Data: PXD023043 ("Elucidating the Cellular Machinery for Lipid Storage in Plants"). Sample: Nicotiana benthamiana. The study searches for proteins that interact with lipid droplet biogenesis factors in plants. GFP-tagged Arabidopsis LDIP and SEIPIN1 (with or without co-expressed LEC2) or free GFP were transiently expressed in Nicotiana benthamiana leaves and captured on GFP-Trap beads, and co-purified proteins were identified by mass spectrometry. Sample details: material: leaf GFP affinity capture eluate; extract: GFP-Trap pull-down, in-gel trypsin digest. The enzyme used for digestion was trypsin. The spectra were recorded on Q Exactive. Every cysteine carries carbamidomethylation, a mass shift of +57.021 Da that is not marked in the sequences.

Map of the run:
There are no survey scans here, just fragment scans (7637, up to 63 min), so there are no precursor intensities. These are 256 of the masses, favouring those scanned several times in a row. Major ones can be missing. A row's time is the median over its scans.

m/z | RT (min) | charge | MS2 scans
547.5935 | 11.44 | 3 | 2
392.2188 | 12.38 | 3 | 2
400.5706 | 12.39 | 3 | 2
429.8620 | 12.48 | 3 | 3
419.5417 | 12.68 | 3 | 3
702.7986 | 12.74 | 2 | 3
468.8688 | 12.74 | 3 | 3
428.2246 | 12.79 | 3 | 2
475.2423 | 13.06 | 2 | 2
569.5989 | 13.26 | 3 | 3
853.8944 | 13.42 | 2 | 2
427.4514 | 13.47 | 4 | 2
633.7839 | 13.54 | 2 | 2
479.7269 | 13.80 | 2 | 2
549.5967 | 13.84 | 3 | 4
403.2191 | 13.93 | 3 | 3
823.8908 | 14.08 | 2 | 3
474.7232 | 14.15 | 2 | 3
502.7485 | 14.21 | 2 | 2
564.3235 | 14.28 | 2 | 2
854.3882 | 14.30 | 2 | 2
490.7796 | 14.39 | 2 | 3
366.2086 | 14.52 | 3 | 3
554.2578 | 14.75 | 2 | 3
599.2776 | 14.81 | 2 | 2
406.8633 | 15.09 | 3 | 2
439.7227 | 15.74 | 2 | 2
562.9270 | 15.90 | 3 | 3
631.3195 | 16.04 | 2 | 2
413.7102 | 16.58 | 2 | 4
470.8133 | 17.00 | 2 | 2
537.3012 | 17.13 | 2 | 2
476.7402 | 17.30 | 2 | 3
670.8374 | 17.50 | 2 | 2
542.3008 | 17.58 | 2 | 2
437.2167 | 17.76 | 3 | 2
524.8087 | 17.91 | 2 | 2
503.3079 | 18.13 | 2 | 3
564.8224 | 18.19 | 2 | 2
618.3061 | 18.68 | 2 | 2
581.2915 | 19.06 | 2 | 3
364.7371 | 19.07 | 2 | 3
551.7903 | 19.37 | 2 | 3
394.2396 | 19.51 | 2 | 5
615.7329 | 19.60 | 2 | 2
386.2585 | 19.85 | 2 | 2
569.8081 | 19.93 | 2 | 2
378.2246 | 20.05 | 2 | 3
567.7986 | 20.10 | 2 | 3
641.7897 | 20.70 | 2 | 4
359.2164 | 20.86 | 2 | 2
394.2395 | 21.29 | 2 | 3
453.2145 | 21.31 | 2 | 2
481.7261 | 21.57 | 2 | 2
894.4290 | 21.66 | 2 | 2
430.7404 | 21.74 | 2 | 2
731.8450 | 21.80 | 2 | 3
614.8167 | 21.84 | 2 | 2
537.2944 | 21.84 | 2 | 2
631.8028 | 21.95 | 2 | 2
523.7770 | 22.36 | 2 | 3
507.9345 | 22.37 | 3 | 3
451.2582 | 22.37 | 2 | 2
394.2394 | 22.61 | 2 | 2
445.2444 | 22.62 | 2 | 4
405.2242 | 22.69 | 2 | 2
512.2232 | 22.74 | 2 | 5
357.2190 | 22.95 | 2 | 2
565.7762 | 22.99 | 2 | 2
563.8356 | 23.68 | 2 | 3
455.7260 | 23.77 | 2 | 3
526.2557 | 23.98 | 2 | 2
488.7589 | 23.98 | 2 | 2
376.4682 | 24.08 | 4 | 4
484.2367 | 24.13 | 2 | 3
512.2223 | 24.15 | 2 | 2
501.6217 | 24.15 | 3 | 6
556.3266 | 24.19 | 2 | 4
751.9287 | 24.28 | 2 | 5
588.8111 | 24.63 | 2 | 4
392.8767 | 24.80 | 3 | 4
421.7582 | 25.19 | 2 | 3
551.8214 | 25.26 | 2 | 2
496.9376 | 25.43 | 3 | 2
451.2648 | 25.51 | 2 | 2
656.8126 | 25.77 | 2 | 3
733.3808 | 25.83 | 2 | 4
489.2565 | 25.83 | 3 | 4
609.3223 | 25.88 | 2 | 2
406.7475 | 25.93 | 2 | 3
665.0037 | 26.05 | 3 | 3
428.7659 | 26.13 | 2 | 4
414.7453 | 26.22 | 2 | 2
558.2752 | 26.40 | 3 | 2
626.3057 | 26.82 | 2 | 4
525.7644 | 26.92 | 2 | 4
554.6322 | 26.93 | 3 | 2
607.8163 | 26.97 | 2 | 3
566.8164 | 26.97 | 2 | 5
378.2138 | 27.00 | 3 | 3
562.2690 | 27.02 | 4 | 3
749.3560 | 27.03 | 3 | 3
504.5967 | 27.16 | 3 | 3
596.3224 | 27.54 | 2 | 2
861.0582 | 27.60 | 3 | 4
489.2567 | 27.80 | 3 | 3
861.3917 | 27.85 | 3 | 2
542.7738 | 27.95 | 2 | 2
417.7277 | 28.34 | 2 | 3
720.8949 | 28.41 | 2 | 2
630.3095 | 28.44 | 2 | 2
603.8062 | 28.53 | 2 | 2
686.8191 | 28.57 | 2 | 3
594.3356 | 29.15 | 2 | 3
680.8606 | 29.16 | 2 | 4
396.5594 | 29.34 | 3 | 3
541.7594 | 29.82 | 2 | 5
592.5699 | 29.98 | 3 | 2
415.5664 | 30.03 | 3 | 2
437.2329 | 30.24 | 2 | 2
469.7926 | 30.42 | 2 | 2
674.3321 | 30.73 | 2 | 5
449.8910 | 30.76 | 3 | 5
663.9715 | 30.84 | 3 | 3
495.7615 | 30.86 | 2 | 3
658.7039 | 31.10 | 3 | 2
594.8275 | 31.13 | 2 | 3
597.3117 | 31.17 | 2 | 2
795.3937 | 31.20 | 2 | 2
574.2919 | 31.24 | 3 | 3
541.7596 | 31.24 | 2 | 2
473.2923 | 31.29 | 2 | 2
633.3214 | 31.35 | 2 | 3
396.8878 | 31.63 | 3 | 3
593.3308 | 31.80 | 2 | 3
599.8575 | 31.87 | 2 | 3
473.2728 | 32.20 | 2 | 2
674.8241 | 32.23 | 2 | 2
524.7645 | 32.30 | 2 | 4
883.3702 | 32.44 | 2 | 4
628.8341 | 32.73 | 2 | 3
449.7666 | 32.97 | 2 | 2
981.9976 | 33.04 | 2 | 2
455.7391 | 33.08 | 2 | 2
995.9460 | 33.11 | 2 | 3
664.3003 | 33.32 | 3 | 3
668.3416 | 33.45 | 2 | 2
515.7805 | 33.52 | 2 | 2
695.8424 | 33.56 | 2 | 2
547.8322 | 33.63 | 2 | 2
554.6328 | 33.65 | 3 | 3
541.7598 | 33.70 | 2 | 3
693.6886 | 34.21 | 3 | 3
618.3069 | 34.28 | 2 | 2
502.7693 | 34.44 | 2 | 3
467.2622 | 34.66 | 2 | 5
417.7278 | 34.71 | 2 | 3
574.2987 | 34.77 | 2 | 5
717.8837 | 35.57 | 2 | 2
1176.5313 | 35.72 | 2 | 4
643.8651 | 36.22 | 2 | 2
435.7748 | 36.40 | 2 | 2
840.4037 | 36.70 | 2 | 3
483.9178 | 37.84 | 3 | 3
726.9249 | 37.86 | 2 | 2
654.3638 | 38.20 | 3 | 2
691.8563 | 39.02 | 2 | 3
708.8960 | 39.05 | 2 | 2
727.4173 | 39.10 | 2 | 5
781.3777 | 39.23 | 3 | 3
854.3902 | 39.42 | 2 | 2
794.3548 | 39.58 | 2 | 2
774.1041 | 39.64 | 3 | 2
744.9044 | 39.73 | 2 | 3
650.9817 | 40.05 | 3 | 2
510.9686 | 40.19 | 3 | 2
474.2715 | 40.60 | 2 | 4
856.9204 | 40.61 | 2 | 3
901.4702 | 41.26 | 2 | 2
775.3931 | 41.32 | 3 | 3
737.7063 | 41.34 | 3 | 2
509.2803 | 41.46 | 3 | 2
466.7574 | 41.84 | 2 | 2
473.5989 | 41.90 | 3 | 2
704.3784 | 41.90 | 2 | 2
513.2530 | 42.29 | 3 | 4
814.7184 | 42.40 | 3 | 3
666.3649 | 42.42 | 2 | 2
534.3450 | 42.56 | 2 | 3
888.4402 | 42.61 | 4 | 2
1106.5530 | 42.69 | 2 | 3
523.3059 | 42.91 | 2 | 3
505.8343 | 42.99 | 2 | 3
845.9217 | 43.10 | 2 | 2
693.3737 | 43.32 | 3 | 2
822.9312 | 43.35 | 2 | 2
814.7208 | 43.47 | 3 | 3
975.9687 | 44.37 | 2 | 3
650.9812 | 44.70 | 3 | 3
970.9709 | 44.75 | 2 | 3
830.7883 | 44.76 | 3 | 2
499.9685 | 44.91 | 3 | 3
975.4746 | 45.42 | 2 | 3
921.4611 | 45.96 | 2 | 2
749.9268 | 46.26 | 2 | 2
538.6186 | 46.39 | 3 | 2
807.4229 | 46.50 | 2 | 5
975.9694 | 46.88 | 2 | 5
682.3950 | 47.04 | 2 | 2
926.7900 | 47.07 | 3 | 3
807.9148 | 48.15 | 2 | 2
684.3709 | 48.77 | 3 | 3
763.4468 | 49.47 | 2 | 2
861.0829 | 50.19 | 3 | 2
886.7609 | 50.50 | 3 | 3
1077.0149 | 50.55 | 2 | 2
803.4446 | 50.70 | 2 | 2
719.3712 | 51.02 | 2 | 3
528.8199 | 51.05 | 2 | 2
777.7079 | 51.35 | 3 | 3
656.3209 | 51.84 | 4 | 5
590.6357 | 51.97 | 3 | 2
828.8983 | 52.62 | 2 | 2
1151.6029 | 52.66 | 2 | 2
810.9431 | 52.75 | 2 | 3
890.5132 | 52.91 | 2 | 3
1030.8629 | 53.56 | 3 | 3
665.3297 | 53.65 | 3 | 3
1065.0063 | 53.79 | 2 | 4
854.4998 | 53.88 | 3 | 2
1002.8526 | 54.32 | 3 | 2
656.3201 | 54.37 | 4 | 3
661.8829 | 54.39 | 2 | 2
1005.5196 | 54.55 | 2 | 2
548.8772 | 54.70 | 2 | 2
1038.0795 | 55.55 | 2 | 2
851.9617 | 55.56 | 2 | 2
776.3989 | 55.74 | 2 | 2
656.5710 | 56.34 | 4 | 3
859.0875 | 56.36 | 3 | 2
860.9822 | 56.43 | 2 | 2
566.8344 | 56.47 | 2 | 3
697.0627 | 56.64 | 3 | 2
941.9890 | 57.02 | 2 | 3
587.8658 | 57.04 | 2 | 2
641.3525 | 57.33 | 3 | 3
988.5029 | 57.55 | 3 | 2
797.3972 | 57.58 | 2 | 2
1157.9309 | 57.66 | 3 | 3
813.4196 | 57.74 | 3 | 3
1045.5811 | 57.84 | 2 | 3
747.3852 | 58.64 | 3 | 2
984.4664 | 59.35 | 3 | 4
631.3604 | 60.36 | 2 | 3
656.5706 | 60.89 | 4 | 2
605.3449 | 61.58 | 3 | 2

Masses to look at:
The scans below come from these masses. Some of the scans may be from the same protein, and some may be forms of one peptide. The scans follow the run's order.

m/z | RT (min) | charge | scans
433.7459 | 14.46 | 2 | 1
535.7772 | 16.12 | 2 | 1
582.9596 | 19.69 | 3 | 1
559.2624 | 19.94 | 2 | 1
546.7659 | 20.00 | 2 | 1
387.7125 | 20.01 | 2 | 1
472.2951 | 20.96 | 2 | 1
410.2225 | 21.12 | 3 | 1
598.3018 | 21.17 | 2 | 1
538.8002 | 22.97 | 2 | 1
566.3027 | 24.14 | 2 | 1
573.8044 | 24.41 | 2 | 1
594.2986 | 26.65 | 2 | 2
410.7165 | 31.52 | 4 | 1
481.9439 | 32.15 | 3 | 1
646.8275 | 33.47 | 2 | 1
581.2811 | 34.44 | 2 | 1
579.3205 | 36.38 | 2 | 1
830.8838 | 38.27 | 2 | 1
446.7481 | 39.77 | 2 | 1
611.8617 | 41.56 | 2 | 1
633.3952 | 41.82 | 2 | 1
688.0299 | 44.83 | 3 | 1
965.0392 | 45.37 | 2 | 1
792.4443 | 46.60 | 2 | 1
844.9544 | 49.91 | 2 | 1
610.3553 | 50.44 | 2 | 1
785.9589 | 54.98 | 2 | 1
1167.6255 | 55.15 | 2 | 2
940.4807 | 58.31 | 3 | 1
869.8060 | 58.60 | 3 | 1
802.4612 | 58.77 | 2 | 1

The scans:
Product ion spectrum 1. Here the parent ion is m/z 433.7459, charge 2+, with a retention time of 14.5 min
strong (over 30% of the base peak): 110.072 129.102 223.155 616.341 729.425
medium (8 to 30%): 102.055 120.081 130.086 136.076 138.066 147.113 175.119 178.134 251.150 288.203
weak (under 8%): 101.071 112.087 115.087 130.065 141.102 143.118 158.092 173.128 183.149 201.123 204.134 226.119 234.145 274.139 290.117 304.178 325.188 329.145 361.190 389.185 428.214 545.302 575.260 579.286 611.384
Matched peaks:
175.119: y1
288.203: y2
545.302: y4
616.341: y5
729.425: y6
251.150: b2
579.286: b5
158.092: y1-NH3
304.178: b3-H2O
223.155: a2
329.145: AQE internal
101.071: Q immonium
102.055: E immonium
110.072: H immonium
112.087: R-NH3 immonium
Shortlist: {"HIAQELR": 0.50, "HLAQELR": 0.50}
Source protein: Mitogen-activated protein kinase kinase SIPKK (SIPKK, A0A1S4CGX4, Nicotiana tabacum)

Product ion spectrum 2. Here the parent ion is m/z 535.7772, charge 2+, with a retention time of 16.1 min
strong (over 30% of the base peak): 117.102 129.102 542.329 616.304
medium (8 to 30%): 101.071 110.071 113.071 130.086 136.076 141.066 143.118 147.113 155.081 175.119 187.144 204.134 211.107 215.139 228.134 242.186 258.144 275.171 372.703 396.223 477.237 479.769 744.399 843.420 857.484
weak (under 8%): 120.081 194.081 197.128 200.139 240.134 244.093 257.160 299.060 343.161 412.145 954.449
Matched peaks:
147.113: y1
275.171: y2
542.329: y5
843.420: y8
228.134: b2
343.161: b3
129.102: y1-H2O
130.086: y1-NH3
257.160: y2-H2O
258.144: y2-NH3
954.449: y9-NH3
477.237: y9-H2O^2
211.107: b2-NH3
200.139: a2
396.223: PGLQ internal
101.071: Q immonium
Shortlist: {"VQDADPGLQK": 0.99}
Source protein: 26S proteasome non-ATPase regulatory subunit 2 homolog (LOC104213961, A0A1U7VA32, Nicotiana sylvestris)

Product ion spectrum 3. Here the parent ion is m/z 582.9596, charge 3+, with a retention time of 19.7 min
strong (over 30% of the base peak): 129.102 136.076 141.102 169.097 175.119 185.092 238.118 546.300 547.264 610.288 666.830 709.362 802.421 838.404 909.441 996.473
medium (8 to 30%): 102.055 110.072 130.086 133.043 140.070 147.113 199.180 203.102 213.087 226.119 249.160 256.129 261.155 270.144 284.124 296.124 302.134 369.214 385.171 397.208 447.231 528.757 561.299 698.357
Matched peaks:
147.113: y1
261.155: y2
561.299: y6
698.357: y7
528.757: y10^2
610.288: y11^2
666.830: y12^2
302.134: b3
129.102: y1-H2O
130.086: y1-NH3
213.087: b2-H2O
284.124: b3-H2O
397.208: b4-H2O
102.055: a1
203.102: a2
110.072: H immonium
136.076: Y immonium
Shortlist: {"ETALLYDDKHSAAANK": 0.99}
Source protein: Aminopeptidase (LOC104247919, A0A1U7YUA0, Nicotiana sylvestris)
Apparently also in the isolation window: APSAEYVNASR, charge 2, m/z 582.79; its peaks: b2 169.097, y1 175.119, b3 256.129, y4 447.231, y5 546.300, y6 709.362, y7 838.404, y8 909.441, y9 996.473

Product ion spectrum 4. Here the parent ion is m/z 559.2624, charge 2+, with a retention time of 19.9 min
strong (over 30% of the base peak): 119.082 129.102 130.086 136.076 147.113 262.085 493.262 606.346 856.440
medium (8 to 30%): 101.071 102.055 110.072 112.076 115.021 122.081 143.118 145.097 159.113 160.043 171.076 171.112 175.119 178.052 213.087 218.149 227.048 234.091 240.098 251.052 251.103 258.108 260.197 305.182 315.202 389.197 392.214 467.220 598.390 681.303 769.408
Matched peaks:
147.113: y1
218.149: y2
305.182: y3
392.214: y4
493.262: y5
606.346: y6
769.408: y7
856.440: y8
262.085: b2
129.102: y1-H2O
130.086: y1-NH3
234.091: a2
251.103: SY internal
136.076: Y immonium
Shortlist: {"TCSYLTSSAK": 0.99}
Source protein: a variant or close relative of 26S proteasome non-ATPase regulatory subunit 2 homolog (LOC104213961, A0A1U7VA32, Nicotiana sylvestris)

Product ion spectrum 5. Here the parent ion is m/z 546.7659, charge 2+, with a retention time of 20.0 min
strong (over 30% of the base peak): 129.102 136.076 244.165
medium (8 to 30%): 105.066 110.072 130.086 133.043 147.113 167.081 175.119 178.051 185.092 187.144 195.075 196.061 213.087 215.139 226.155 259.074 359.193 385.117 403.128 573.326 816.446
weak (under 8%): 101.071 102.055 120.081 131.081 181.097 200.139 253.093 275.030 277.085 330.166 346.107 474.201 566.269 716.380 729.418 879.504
Matched peaks:
147.113: y1
244.165: y2
359.193: y3
573.326: y5
729.418: y7
816.446: y8
277.085: b2
129.102: y1-H2O
130.086: y1-NH3
226.155: y2-H2O
213.087: b2-CH4SO
259.074: b2-H2O
346.107: b3-H2O
403.128: b4-H2O
102.055: a1
187.144: TI-CO internal
215.139: TI internal
330.166: TID internal
Shortlist: {"EM(+15.99)SGVTIDPK": 0.99}
Source protein: Glyoxysomal fatty acid beta-oxidation multifunctional protein MFP-a (LOC104220198, A0A1U7VWJ8, Nicotiana sylvestris)

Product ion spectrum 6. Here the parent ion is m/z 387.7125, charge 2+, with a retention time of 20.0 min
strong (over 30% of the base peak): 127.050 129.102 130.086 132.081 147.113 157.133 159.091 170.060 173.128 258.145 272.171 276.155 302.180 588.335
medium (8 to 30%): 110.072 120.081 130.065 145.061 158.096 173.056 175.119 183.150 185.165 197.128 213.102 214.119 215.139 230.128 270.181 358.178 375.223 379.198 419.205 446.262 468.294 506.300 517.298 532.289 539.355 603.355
Matched peaks:
147.113: y1
276.155: y2
375.223: y3
446.262: y4
517.298: y5
588.335: y6
129.102: y1-H2O
130.086: y1-NH3
258.145: y2-H2O
230.128: a2
379.198: prec-NH3^2
214.119: AAA internal
159.091: W immonium
Shortlist: {"WAAAVEK": 0.99}
Source protein: Heme-binding protein 2 (LOC104226016, A0A1U7W877, Nicotiana sylvestris)

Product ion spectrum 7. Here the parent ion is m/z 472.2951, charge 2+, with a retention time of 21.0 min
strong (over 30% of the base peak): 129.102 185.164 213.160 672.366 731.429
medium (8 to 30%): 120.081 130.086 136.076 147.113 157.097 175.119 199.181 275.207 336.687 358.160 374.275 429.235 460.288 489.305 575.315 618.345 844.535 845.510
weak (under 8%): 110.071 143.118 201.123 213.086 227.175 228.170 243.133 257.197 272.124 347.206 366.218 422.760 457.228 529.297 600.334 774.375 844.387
Matched peaks:
147.113: y1
275.207: y2
374.275: y3
489.305: y4
618.345: y5
731.429: y6
366.218: y6^2
422.760: y7^2
213.160: b2
129.102: y1-H2O
130.086: y1-NH3
257.197: y2-H2O
600.334: y5-H2O
185.164: a2
199.181: LL-CO internal
227.175: LL internal
228.170: VK internal
243.133: LE internal
358.160: LED internal
457.228: LEDV internal
Shortlist: {"VLLEDVKK": 0.99}
Source protein: alanine--glyoxylate transaminase (LOC104225772, A0A1U7WMP7, Nicotiana sylvestris)
Apparently also in the isolation window: VGDPDLTAR, charge 2, m/z 472.25; its peaks: b2 157.097, y1 175.119, b3 272.124, y3 347.206, y4 460.288, y5 575.315, y6 672.366

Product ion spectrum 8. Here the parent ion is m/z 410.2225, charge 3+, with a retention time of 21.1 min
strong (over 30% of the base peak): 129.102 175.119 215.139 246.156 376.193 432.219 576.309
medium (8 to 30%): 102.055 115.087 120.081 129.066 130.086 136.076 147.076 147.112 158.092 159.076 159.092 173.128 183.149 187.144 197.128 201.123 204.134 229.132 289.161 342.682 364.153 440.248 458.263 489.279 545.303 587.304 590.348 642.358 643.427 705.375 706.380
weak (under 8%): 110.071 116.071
Matched peaks:
175.119: y1
246.156: y2
432.219: y4
545.303: y5
642.358: y6
458.263: b4
587.304: b5
342.682: b6^2
158.092: y1-NH3
229.132: y2-NH3
440.248: b4-H2O
102.055: E immonium
Shortlist: {"TDKIEPLGEAR": 0.99}
Source protein: Glyoxysomal fatty acid beta-oxidation multifunctional protein MFP-a (LOC104220198, A0A1U7VWJ8, Nicotiana sylvestris)

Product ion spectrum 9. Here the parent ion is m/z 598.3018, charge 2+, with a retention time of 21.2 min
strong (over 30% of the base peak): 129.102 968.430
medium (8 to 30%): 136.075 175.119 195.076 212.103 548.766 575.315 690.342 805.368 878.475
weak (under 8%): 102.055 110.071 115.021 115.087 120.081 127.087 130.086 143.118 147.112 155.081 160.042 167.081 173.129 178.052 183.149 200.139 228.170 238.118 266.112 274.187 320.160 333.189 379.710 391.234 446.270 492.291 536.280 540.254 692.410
Matched peaks:
175.119: y1
333.189: y3
446.270: y4
575.315: y5
690.342: y6
805.368: y7
968.430: y8
548.766: y9^2
228.170: b2
391.234: b3
540.254: y9-NH3^2
102.055: E immonium
136.075: Y immonium
Shortlist: {"VKYDDELSAR": 0.99}
Source protein: Aminopeptidase (LOC104247919, A0A1U7YUA0, Nicotiana sylvestris)

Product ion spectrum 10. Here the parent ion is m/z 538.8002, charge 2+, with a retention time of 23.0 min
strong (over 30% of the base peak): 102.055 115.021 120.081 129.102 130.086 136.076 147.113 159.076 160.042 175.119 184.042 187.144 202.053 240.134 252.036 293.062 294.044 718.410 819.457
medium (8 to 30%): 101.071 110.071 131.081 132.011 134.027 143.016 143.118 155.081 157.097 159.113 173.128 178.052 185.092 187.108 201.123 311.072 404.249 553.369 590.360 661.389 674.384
Matched peaks:
147.113: y1
404.249: y4
661.389: y7
718.410: y8
819.457: y9
159.076: b2
129.102: y1-H2O
130.086: y1-NH3
240.134: b3-H2O
131.081: a2
Shortlist: {"ASVTGASVSGLK": 0.99}
Source protein: glucose-6-phosphate 1-epimerase (LOC104240610, A0A1U7Y3F0, Nicotiana sylvestris)

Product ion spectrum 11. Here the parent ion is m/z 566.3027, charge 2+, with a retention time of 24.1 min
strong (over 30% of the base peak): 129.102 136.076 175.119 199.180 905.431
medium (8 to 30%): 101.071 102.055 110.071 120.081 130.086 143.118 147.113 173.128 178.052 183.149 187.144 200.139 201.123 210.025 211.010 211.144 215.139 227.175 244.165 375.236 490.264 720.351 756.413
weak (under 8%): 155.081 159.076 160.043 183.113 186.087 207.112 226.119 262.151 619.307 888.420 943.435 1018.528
Matched peaks:
175.119: y1
262.151: y2
375.236: y3
490.264: y4
619.307: y5
720.351: y6
905.431: y8
227.175: b2
199.180: a2
173.128: IS-CO internal
183.113: IS-H2O internal
186.087: GQ internal
201.123: IS internal
101.071: Q immonium
102.055: E immonium
Shortlist: {"LIGQTEDISR": 0.99}
Source protein: Protein DETOXIFICATION (LOC104217324, A0A1U7VV95, Nicotiana sylvestris)

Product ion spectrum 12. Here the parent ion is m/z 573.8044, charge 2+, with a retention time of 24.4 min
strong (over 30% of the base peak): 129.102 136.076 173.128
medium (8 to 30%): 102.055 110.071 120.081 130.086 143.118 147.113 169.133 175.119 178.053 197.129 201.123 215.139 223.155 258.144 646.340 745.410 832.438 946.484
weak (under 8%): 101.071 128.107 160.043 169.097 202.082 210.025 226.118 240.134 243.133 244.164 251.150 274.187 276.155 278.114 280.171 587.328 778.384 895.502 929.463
Matched peaks:
147.113: y1
276.155: y2
646.340: y5
745.410: y6
832.438: y7
946.484: y8
201.123: b2
129.102: y1-H2O
130.086: y1-NH3
258.144: y2-H2O
929.463: y8-NH3
173.128: a2
101.071: Q immonium
102.055: E immonium
Shortlist: {"SINSVEQIEK": 0.99}
Source protein: Serine/threonine-protein phosphatase (LOC104227792, A0A1U7WIE1, Nicotiana sylvestris)

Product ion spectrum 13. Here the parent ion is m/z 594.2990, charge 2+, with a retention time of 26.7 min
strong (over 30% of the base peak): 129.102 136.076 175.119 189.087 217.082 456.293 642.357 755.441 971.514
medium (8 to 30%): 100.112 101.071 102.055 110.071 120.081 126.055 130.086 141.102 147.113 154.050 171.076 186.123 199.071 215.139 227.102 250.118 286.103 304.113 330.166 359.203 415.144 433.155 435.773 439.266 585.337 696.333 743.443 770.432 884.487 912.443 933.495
Matched peaks:
175.119: y1
456.293: y4
585.337: y5
642.357: y6
755.441: y7
884.487: y8
971.514: y9
217.082: b2
304.113: b3
433.155: b4
439.266: y4-NH3
199.071: b2-H2O
286.103: b3-H2O
415.144: b4-H2O
189.087: a2
227.102: EP internal
330.166: SEL internal
102.055: E immonium
Shortlist: {"SESELGEPLAR": 0.99}
Source protein: 26S proteasome non-ATPase regulatory subunit 2 homolog (LOC104213961, A0A1U7VA32, Nicotiana sylvestris)

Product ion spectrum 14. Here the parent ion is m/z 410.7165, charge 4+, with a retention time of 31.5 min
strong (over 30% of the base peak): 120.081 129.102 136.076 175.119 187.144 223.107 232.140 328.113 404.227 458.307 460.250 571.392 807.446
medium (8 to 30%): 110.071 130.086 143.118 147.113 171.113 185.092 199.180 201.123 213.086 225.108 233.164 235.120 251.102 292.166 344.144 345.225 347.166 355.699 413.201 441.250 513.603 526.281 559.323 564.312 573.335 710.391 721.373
Matched peaks:
175.119: y1
232.140: y2
347.166: y3
460.250: y4
573.335: y5
710.391: y6
355.699: y6^2
807.446: y7
404.227: y7^2
721.373: y12^2
513.603: y13^3
171.113: a2
328.113: PDD internal
344.144: DDI internal
110.071: H immonium
136.076: Y immonium
Shortlist: {"TPDDIYKPHLLDGR": 0.99}
Source protein: 26S proteasome non-ATPase regulatory subunit 2 homolog (LOC104213961, A0A1U7VA32, Nicotiana sylvestris)

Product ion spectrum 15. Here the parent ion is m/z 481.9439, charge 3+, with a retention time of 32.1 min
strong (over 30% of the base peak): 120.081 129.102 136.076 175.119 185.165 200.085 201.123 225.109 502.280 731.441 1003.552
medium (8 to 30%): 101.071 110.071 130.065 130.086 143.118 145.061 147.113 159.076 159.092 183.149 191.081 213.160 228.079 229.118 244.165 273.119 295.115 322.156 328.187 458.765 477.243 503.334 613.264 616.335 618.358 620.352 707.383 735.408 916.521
Matched peaks:
175.119: y1
503.334: y4
618.358: y5
731.441: y6
916.521: y8
458.765: y8^2
1003.552: y9
502.280: y9^2
616.335: y11^2
213.160: b2
328.187: b3
185.165: a2
273.119: SGQ internal
101.071: Q immonium
Shortlist: {"LVDISGQLDTVKR": 0.99}
Source protein: Long chain acyl-CoA synthetase 9, chloroplastic (LOC104217183, A0A1U7VTD8, Nicotiana sylvestris)

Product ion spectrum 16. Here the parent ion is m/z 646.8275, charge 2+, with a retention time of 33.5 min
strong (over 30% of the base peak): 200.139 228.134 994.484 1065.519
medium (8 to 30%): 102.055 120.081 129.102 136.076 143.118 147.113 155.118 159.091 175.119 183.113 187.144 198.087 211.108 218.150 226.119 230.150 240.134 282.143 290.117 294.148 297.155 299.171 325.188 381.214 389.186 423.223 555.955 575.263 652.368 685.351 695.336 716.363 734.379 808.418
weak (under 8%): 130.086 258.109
Matched peaks:
147.113: y1
218.150: y2
381.214: y3
695.336: y6
808.418: y7
994.484: y9
1065.519: y10
228.134: b2
299.171: b3
129.102: y1-H2O
130.086: y1-NH3
211.108: b2-NH3
282.143: b3-NH3
200.139: a2
258.109: QE internal
102.055: E immonium
136.076: Y immonium
Shortlist: {"NLAGEIGQEYAK": 0.99}
Source protein: 26S proteasome non-ATPase regulatory subunit 2 homolog (LOC104213961, A0A1U7VA32, Nicotiana sylvestris)

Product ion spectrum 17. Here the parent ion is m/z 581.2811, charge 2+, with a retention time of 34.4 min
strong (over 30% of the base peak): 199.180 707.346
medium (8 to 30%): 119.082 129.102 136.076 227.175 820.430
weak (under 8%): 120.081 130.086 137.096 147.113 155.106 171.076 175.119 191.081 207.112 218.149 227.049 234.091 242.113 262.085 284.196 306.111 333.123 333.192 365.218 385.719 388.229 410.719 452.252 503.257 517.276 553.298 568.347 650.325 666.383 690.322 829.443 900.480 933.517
Matched peaks:
147.113: y1
218.149: y2
365.218: y3
452.252: y4
553.298: y5
666.383: y6
829.443: y7
900.480: y8
262.085: b2
333.123: b3
129.102: y1-H2O
130.086: y1-NH3
234.091: a2
120.081: F immonium
136.076: Y immonium
Shortlist: {"TCAYLTSFAK": 0.90}
Source protein: 26S proteasome non-ATPase regulatory subunit 2 homolog (LOC104213961, A0A1U7VA32, Nicotiana sylvestris)

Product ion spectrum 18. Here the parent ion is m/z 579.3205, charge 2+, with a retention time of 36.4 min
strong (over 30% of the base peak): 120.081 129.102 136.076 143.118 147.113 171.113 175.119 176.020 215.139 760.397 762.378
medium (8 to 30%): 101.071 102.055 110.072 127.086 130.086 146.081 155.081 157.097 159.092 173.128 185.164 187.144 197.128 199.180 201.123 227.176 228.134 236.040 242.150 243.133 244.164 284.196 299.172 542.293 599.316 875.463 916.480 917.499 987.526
Matched peaks:
147.113: y1
760.397: y6
916.480: y8
987.526: y9
171.113: b2
242.150: b3
299.172: b4
129.102: y1-H2O
130.086: y1-NH3
542.293: y10-NH3^2
143.118: a2
157.097: GV internal
228.134: AGV internal
102.055: E immonium
110.072: H immonium
120.081: F immonium
Shortlist: {"GLAGVFESHLK": 0.99}
Source protein: Pentatricopeptide repeat-containing protein At4g16390, chloroplastic (LOC104242943, A0A1U7XZP4, Nicotiana sylvestris)
Apparently also in the isolation window: GILLYGPPGSGK, charge 2, m/z 579.83; its peaks: b3 284.196, y7 599.316, y8 762.378, y9 875.463

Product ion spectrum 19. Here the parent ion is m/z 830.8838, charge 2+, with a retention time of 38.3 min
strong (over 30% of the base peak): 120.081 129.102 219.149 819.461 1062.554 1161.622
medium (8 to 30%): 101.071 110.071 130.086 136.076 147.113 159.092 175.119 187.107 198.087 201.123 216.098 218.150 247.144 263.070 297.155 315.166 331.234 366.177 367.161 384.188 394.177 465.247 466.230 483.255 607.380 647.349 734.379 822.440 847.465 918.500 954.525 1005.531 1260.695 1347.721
Matched peaks:
147.113: y1
218.150: y2
331.234: y3
607.380: y5
819.461: y7
247.144: b2
394.177: b3
129.102: y1-H2O
130.086: y1-NH3
201.123: y2-NH3
219.149: a2
120.081: F immonium
136.076: Y immonium
Shortlist: {"FVM(+15.99)DGEM(+15.99)PDYLLAK": 0.99}
Source protein: 3-isopropylmalate dehydratase large subunit, chloroplastic-like (LOC107830165, A0AC58SN93, Nicotiana tabacum)

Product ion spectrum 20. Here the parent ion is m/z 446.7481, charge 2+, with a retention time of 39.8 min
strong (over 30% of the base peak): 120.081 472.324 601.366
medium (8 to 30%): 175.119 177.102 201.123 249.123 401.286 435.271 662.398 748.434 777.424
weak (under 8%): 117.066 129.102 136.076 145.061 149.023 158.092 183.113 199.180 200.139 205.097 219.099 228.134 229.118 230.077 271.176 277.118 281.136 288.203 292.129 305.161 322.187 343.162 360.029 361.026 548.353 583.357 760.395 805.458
Matched peaks:
175.119: y1
288.203: y2
401.286: y3
472.324: y4
601.366: y5
748.434: y6
805.458: y7
145.061: b2
292.129: b3
158.092: y1-NH3
271.176: y2-NH3
583.357: y5-H2O
117.066: a2
177.102: GF-CO internal
205.097: GF internal
249.123: FE-CO internal
277.118: FE internal
120.081: F immonium
Shortlist: {"SGFEALLR": 0.99}
Source protein: Aminopeptidase (LOC104247919, A0A1U7YUA0, Nicotiana sylvestris)
Apparently also in the isolation window: LDNILFR, charge 2, m/z 445.76; its peaks: b2 229.118, y2 322.187, b3 343.162, y3 435.271, y4 548.353, y5 662.398, y6 777.424

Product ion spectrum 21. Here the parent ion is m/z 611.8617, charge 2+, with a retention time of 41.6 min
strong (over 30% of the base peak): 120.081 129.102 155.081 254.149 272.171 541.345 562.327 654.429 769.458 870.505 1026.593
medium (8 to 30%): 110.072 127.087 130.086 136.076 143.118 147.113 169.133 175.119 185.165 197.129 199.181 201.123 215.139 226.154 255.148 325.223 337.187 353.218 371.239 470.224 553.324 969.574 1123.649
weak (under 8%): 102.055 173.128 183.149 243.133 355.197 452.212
Matched peaks:
175.119: y1
272.171: y2
371.239: y3
541.345: y5
654.429: y6
769.458: y7
870.505: y8
969.574: y9
1026.593: y10
1123.649: y11
562.327: y11^2
197.129: b2
254.149: b3
353.218: b4
255.148: y2-NH3
553.324: y11-H2O^2
169.133: a2
226.154: a3
325.223: a4
127.087: PG-CO internal
155.081: PG internal
173.128: VT-CO internal
201.123: VT internal
355.197: PGVT internal
470.224: PGVTD internal
Shortlist: {"VPGVTDLGLVPR": 0.99}
Source protein: Glyoxysomal fatty acid beta-oxidation multifunctional protein MFP-a (LOC104220198, A0A1U7VWJ8, Nicotiana sylvestris)

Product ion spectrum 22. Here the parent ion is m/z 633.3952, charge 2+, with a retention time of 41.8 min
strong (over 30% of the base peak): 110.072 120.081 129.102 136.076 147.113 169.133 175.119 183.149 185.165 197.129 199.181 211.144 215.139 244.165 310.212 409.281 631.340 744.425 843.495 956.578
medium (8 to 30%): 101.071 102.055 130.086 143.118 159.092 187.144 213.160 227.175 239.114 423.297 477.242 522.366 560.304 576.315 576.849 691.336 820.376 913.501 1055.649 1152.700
Matched peaks:
147.113: y1
244.165: y2
560.304: y6
631.340: y7
744.425: y8
843.495: y9
956.578: y10
1055.649: y11
1152.700: y12
576.849: y12^2
211.144: b2
310.212: b3
423.297: b4
522.366: b5
129.102: y1-H2O
130.086: y1-NH3
183.149: a2
169.133: PV-CO internal
185.165: VL-CO internal
197.129: PV internal
213.160: VL internal
409.281: PVLV internal
Shortlist: {"IPVLVLATAGSPK": 0.99}
Source protein: Uncharacterized protein LOC104233849 (LOC104233849, A0A1U7X412, Nicotiana sylvestris)

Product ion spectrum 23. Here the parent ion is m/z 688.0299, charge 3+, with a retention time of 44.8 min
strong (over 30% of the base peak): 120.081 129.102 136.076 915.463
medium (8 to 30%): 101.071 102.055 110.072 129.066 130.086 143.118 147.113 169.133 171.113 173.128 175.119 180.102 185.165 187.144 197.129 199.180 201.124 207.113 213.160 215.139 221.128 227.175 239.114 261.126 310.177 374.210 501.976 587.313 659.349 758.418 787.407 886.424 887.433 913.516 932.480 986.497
Matched peaks:
175.119: y1
659.349: y5
787.407: y6
915.463: y8
986.497: y9
171.113: b2
913.516: b10
143.118: a2
101.071: Q immonium
102.055: E immonium
136.076: Y immonium
Shortlist: {"IGAIM(+15.99)GLGLAYAGAQNEQIR": 0.90}
Source protein: 26S proteasome non-ATPase regulatory subunit 2 homolog (LOC104213961, A0A1U7VA32, Nicotiana sylvestris)

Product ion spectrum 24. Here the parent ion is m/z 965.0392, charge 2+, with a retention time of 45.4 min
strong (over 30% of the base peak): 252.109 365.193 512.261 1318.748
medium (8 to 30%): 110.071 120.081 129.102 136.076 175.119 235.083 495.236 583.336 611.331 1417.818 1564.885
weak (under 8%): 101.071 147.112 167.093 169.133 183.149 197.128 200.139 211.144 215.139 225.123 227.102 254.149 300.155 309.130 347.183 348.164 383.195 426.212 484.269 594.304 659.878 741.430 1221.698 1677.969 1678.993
Matched peaks:
175.119: y1
741.430: y6
1221.698: y11
1318.748: y12
659.878: y12^2
1417.818: y13
1564.885: y14
1677.969: y15
252.109: b2
365.193: b3
512.261: b4
611.331: b5
235.083: b2-NH3
347.183: b3-H2O
348.164: b3-NH3
495.236: b4-NH3
594.304: b5-NH3
484.269: a4
583.336: a5
169.133: VP-CO internal
183.149: IP-CO internal
197.128: VP internal
211.144: IP internal
227.102: PE internal
254.149: VPG internal
101.071: Q immonium
110.071: H immonium
120.081: F immonium
Shortlist: {"NHLFVPGPVNIPEQVLR": 0.90}
Source protein: alanine--glyoxylate transaminase (LOC104225772, A0A1U7WMP7, Nicotiana sylvestris)

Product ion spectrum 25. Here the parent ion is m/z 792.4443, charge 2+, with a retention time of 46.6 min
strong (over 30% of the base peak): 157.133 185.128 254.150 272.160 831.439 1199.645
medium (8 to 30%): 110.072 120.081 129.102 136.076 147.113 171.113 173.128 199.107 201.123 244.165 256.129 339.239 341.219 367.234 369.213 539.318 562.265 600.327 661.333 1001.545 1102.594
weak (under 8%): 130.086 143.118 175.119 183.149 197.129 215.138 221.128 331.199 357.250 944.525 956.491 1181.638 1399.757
Matched peaks:
147.113: y1
244.165: y2
331.199: y3
562.265: y5
661.333: y6
831.439: y8
944.525: y9
1001.545: y10
1102.594: y11
1199.645: y12
600.327: y12^2
1399.757: y14
185.128: b2
272.160: b3
129.102: y1-H2O
130.086: y1-NH3
1181.638: y12-H2O
254.150: b3-H2O
367.234: b4-H2O
157.133: a2
143.118: GL-CO internal
171.113: GL internal
173.128: LS-CO internal
199.107: PT internal
201.123: LS internal
256.129: PTG internal
341.219: GLGI internal
369.213: LPTG internal
539.318: PTGLGI internal
Shortlist: {"ALSLPTGLGIVCASPK": 0.99}
Source protein: alanine--glyoxylate transaminase (LOC104225772, A0A1U7WMP7, Nicotiana sylvestris)

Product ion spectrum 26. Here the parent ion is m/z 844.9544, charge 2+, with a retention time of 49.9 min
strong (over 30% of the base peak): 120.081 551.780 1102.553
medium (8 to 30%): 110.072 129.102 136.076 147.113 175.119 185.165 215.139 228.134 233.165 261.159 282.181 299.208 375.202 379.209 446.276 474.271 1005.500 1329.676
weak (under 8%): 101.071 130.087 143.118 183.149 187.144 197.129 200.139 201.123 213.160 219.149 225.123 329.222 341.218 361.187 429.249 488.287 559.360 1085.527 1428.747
Matched peaks:
175.119: y1
379.209: y3
1005.500: y9
1102.553: y10
551.780: y10^2
1329.676: y13
1428.747: y14
261.159: b2
474.271: b5
1085.527: y10-NH3
233.165: a2
446.276: a5
187.144: TL-CO internal
197.129: TL-H2O internal
215.139: TL internal
228.134: GGL internal
361.187: FVGG internal
120.081: F immonium
Shortlist: {"IFVGGLPPTLAEDGFR": 0.90}
Source protein: Heterogeneous nuclear ribonucleoprotein 1-like (LOC104215605, A0A1U7VBL5, Nicotiana sylvestris)

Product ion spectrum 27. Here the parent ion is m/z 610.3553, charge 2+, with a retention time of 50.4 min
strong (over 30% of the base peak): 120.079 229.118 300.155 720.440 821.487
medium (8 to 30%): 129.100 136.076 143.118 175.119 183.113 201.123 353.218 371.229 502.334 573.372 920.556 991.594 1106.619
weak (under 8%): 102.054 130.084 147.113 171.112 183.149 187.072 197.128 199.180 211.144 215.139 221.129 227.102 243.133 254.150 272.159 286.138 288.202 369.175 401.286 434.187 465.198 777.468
Matched peaks:
175.119: y1
288.202: y2
401.286: y3
502.334: y4
573.372: y5
720.440: y6
821.487: y7
920.556: y8
991.594: y9
1106.619: y10
229.118: b2
300.155: b3
201.123: a2
272.159: a3
143.118: AV-CO internal
171.112: AV internal
187.072: DA internal
197.128: TL-H2O internal
215.139: TL internal
286.138: DAV internal
120.079: F immonium
Shortlist: {"IDAVTFATLIR": 0.99}
Source protein: Pentatricopeptide repeat-containing protein At4g16390, chloroplastic (LOC104242943, A0A1U7XZP4, Nicotiana sylvestris)

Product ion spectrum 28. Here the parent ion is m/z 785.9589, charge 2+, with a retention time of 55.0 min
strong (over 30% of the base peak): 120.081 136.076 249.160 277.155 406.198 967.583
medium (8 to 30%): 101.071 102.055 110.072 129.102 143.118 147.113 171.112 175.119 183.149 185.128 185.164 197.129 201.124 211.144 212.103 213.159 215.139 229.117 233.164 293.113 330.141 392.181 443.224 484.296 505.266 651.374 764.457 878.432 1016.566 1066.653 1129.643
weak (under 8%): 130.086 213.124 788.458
Matched peaks:
147.113: y1
967.583: y9
484.296: y9^2
1066.653: y10
277.155: b2
406.198: b3
505.266: b4
129.102: y1-H2O
130.086: y1-NH3
249.160: a2
143.118: LG-CO internal
171.112: LG internal
183.149: PI-CO internal
197.129: VP internal
201.124: EV-CO internal
211.144: PI internal
215.139: LT internal
229.117: EV internal
293.113: YE internal
392.181: YEV internal
651.374: PPILTE internal
102.055: E immonium
136.076: Y immonium
Shortlist: {"LYEVVPPILTELGK": 0.90}
Source protein: Citrate synthase (LOC104240548, A0A1U7XS13, Nicotiana sylvestris)

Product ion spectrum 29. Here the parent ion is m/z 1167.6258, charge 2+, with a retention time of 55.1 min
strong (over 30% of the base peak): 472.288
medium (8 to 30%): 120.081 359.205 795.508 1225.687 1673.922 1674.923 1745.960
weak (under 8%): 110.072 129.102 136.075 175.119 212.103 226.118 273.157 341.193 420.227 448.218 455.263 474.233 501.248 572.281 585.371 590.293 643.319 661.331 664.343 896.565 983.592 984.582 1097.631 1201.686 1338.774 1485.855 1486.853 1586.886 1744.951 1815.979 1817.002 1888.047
Matched peaks:
472.288: y4
585.371: y5
795.508: y7
896.565: y8
983.592: y9
1097.631: y10
1225.687: y11
1338.774: y12
1485.855: y13
1586.886: y14
1673.922: y15
1744.951: y16
1815.979: y17
448.218: b5
590.293: b7
661.331: b8
455.263: y4-NH3
501.248: b6-H2O
572.281: b7-H2O
643.319: b8-H2O
420.227: a5
341.193: PSR internal
120.081: F immonium
1486.853: y13 13C
1674.923: y15 13C
1745.960: y16 13C
Shortlist: {"FGSGVAAASTFLQNSTPLIPSRI": 0.99}
Source protein: alanine--glyoxylate transaminase (LOC104225772, A0A1U7WMP7, Nicotiana sylvestris)

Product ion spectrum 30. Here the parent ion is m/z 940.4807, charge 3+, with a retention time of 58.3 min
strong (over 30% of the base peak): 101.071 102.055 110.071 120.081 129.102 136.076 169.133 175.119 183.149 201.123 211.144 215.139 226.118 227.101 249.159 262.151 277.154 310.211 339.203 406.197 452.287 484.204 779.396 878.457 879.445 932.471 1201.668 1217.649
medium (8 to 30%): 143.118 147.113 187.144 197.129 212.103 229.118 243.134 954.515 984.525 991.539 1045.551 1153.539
Matched peaks:
175.119: y1
779.396: y6
878.457: y7
991.539: y8
1217.649: y10
932.471: y15^2
1045.551: y17^2
277.154: b2
406.197: b3
249.159: a2
226.118: PGA internal
339.203: LPQ internal
452.287: LLPQ internal
484.204: PQEE internal
101.071: Q immonium
102.055: E immonium
136.076: Y immonium
Shortlist: {"YIEVPGALLPQEEYPEIVAEQLYR": 0.90}
Source protein: Uncharacterized protein LOC104233849 (LOC104233849, A0A1U7X412, Nicotiana sylvestris)

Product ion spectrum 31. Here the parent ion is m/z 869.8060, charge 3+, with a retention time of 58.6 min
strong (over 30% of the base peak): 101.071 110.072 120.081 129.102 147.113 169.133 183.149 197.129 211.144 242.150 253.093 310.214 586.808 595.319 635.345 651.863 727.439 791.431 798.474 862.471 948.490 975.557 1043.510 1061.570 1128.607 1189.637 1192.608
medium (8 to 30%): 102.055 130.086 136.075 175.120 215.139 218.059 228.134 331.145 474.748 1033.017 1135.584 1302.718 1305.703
Matched peaks:
147.113: y1
635.345: y5
791.431: y7
862.471: y8
975.557: y9
1135.584: y10
1192.608: y11
1305.703: y12
948.490: b9
474.748: b9^2
1061.570: b10
1189.637: b11
595.319: b11^2
1302.718: b12
651.863: b12^2
129.102: y1-H2O
130.086: y1-NH3
727.439: y7-CH4SO
798.474: y8-CH4SO
1128.607: y11-CH4SO
586.808: b11-NH3^2
218.059: GC internal
228.134: NL internal
242.150: LQ internal
331.145: LGC internal
101.071: Q immonium
102.055: E immonium
110.072: H immonium
Shortlist: {"IGHLGNLNELQLLGCLAGVEM(+15.99)VLK": 0.90}
Source protein: alanine--glyoxylate transaminase (LOC104225772, A0A1U7WMP7, Nicotiana sylvestris)

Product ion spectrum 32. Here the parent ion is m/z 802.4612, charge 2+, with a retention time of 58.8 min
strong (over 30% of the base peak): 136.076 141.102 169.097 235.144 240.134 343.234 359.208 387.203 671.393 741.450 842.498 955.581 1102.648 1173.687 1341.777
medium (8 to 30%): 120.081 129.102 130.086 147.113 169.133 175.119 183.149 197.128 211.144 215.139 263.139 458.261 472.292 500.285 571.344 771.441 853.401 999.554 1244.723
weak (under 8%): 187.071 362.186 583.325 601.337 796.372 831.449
Matched peaks:
147.113: y1
343.234: y3
458.261: y4
571.344: y5
741.450: y7
842.498: y8
955.581: y9
1102.648: y10
1173.687: y11
1244.723: y12
1341.777: y13
671.393: y13^2
263.139: b2
129.102: y1-H2O
130.086: y1-NH3
235.144: a2
141.102: PA-CO internal
169.097: PA internal
169.133: VP-CO internal
197.128: VP internal
215.139: LT internal
240.134: PAA internal
387.203: PAAF internal
500.285: PAAFL internal
601.337: PAAFLT internal
120.081: F immonium
136.076: Y immonium
Shortlist: {"YVPAAFLTGLLDPVK": 0.99}
Source protein: Uncharacterized protein LOC104233849 (LOC104233849, A0A1U7X412, Nicotiana sylvestris)

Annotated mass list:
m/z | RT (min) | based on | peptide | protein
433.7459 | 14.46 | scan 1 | HIAQELR (I or L uncertain) | SIPKK
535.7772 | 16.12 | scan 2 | VQDADPGLQK | 26S proteasome non-ATPase regulatory subunit 2 homolog (A0A1U7VA32)
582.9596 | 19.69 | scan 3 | ETALLYDDKHSAAANK | Aminopeptidase (A0A1U7YUA0)
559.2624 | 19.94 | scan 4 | TCSYLTSSAK | a variant or close relative of 26S proteasome non-ATPase regulatory subunit 2 homolog (A0A1U7VA32)
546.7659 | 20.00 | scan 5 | EM(+15.99)SGVTIDPK | Glyoxysomal fatty acid beta-oxidation multifunctional protein MFP-a (A0A1U7VWJ8)
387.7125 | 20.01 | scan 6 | WAAAVEK | Heme-binding protein 2 (A0A1U7W877)
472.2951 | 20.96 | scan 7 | VLLEDVKK | alanine--glyoxylate transaminase (A0A1U7WMP7)
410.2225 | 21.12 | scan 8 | TDKIEPLGEAR | Glyoxysomal fatty acid beta-oxidation multifunctional protein MFP-a (A0A1U7VWJ8)
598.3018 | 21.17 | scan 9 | VKYDDELSAR | Aminopeptidase (A0A1U7YUA0)
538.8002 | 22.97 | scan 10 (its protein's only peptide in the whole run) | ASVTGASVSGLK | glucose-6-phosphate 1-epimerase (A0A1U7Y3F0) (rests on one peptide)
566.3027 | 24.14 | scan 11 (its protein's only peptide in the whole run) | LIGQTEDISR | Protein DETOXIFICATION (A0A1U7VV95) (rests on one peptide)
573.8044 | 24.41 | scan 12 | SINSVEQIEK | Serine/threonine-protein phosphatase (A0A1U7WIE1)
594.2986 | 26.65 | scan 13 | SESELGEPLAR | 26S proteasome non-ATPase regulatory subunit 2 homolog (A0A1U7VA32)
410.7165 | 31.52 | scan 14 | TPDDIYKPHLLDGR | 26S proteasome non-ATPase regulatory subunit 2 homolog (A0A1U7VA32)
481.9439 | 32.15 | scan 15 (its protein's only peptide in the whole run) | LVDISGQLDTVKR | Long chain acyl-CoA synthetase 9, chloroplastic (A0A1U7VTD8) (rests on one peptide)
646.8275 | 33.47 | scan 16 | NLAGEIGQEYAK | 26S proteasome non-ATPase regulatory subunit 2 homolog (A0A1U7VA32)
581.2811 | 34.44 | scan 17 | TCAYLTSFAK | 26S proteasome non-ATPase regulatory subunit 2 homolog (A0A1U7VA32)
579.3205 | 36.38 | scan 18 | GLAGVFESHLK | Pentatricopeptide repeat-containing protein At4g16390, chloroplastic (A0A1U7XZP4)
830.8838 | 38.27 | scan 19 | FVM(+15.99)DGEM(+15.99)PDYLLAK | 3-isopropylmalate dehydratase large subunit, chloroplastic-like (A0AC58SN93)
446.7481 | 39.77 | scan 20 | SGFEALLR | Aminopeptidase (A0A1U7YUA0)
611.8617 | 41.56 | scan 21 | VPGVTDLGLVPR | Glyoxysomal fatty acid beta-oxidation multifunctional protein MFP-a (A0A1U7VWJ8)
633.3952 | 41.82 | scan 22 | IPVLVLATAGSPK | Uncharacterized protein LOC104233849 (A0A1U7X412)
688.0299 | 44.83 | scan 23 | IGAIM(+15.99)GLGLAYAGAQNEQIR | 26S proteasome non-ATPase regulatory subunit 2 homolog (A0A1U7VA32)
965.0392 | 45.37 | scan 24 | NHLFVPGPVNIPEQVLR | alanine--glyoxylate transaminase (A0A1U7WMP7)
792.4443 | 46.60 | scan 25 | ALSLPTGLGIVCASPK | alanine--glyoxylate transaminase (A0A1U7WMP7)
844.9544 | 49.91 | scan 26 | IFVGGLPPTLAEDGFR | Heterogeneous nuclear ribonucleoprotein 1-like (A0A1U7VBL5)
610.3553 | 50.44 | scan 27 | IDAVTFATLIR | Pentatricopeptide repeat-containing protein At4g16390, chloroplastic (A0A1U7XZP4)
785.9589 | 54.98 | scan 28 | LYEVVPPILTELGK | Citrate synthase (A0A1U7XS13)
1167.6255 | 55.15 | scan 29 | FGSGVAAASTFLQNSTPLIPSRI | alanine--glyoxylate transaminase (A0A1U7WMP7)
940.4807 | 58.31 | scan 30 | YIEVPGALLPQEEYPEIVAEQLYR | Uncharacterized protein LOC104233849 (A0A1U7X412)
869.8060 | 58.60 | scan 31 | IGHLGNLNELQLLGCLAGVEM(+15.99)VLK | alanine--glyoxylate transaminase (A0A1U7WMP7)
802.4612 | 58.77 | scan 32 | YVPAAFLTGLLDPVK | Uncharacterized protein LOC104233849 (A0A1U7X412)

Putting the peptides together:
- Scans 2, 4, 13, 14, 16, 17 and 23: 7 peptides of 26S proteasome non-ATPase regulatory subunit 2 homolog (LOC104213961, A0A1U7VA32, Nicotiana sylvestris) or of its close relatives.
- Scans 3, 9 and 20: 3 peptides of Aminopeptidase (LOC104247919, A0A1U7YUA0, Nicotiana sylvestris). These scans cover residues 286-301, 545-554 and 719-726 of its 876 residues.
- Scans 5, 8 and 21: 3 peptides of Glyoxysomal fatty acid beta-oxidation multifunctional protein MFP-a (LOC104220198, A0A1U7VWJ8, Nicotiana sylvestris). These scans cover residues 218-228, 299-310 and 609-618 of its 725 residues.
- Scans 7, 24, 25, 29 and 31: 5 peptides of alanine--glyoxylate transaminase (LOC104225772, A0A1U7WMP7, Nicotiana sylvestris). These scans cover residues 10-26, 46-53, 202-217, 348-371 and 379-401 of its 401 residues.
- Scans 18 and 27: 2 peptides of Pentatricopeptide repeat-containing protein At4g16390, chloroplastic (LOC104242943, A0A1U7XZP4, Nicotiana sylvestris). These scans cover residues 265-275 and 640-650 of its 688 residues.
- Scans 22, 30 and 32: 3 peptides of Uncharacterized protein LOC104233849 (LOC104233849, A0A1U7X412, Nicotiana sylvestris). These scans cover residues 281-295, 311-323 and 341-364 of its 372 residues.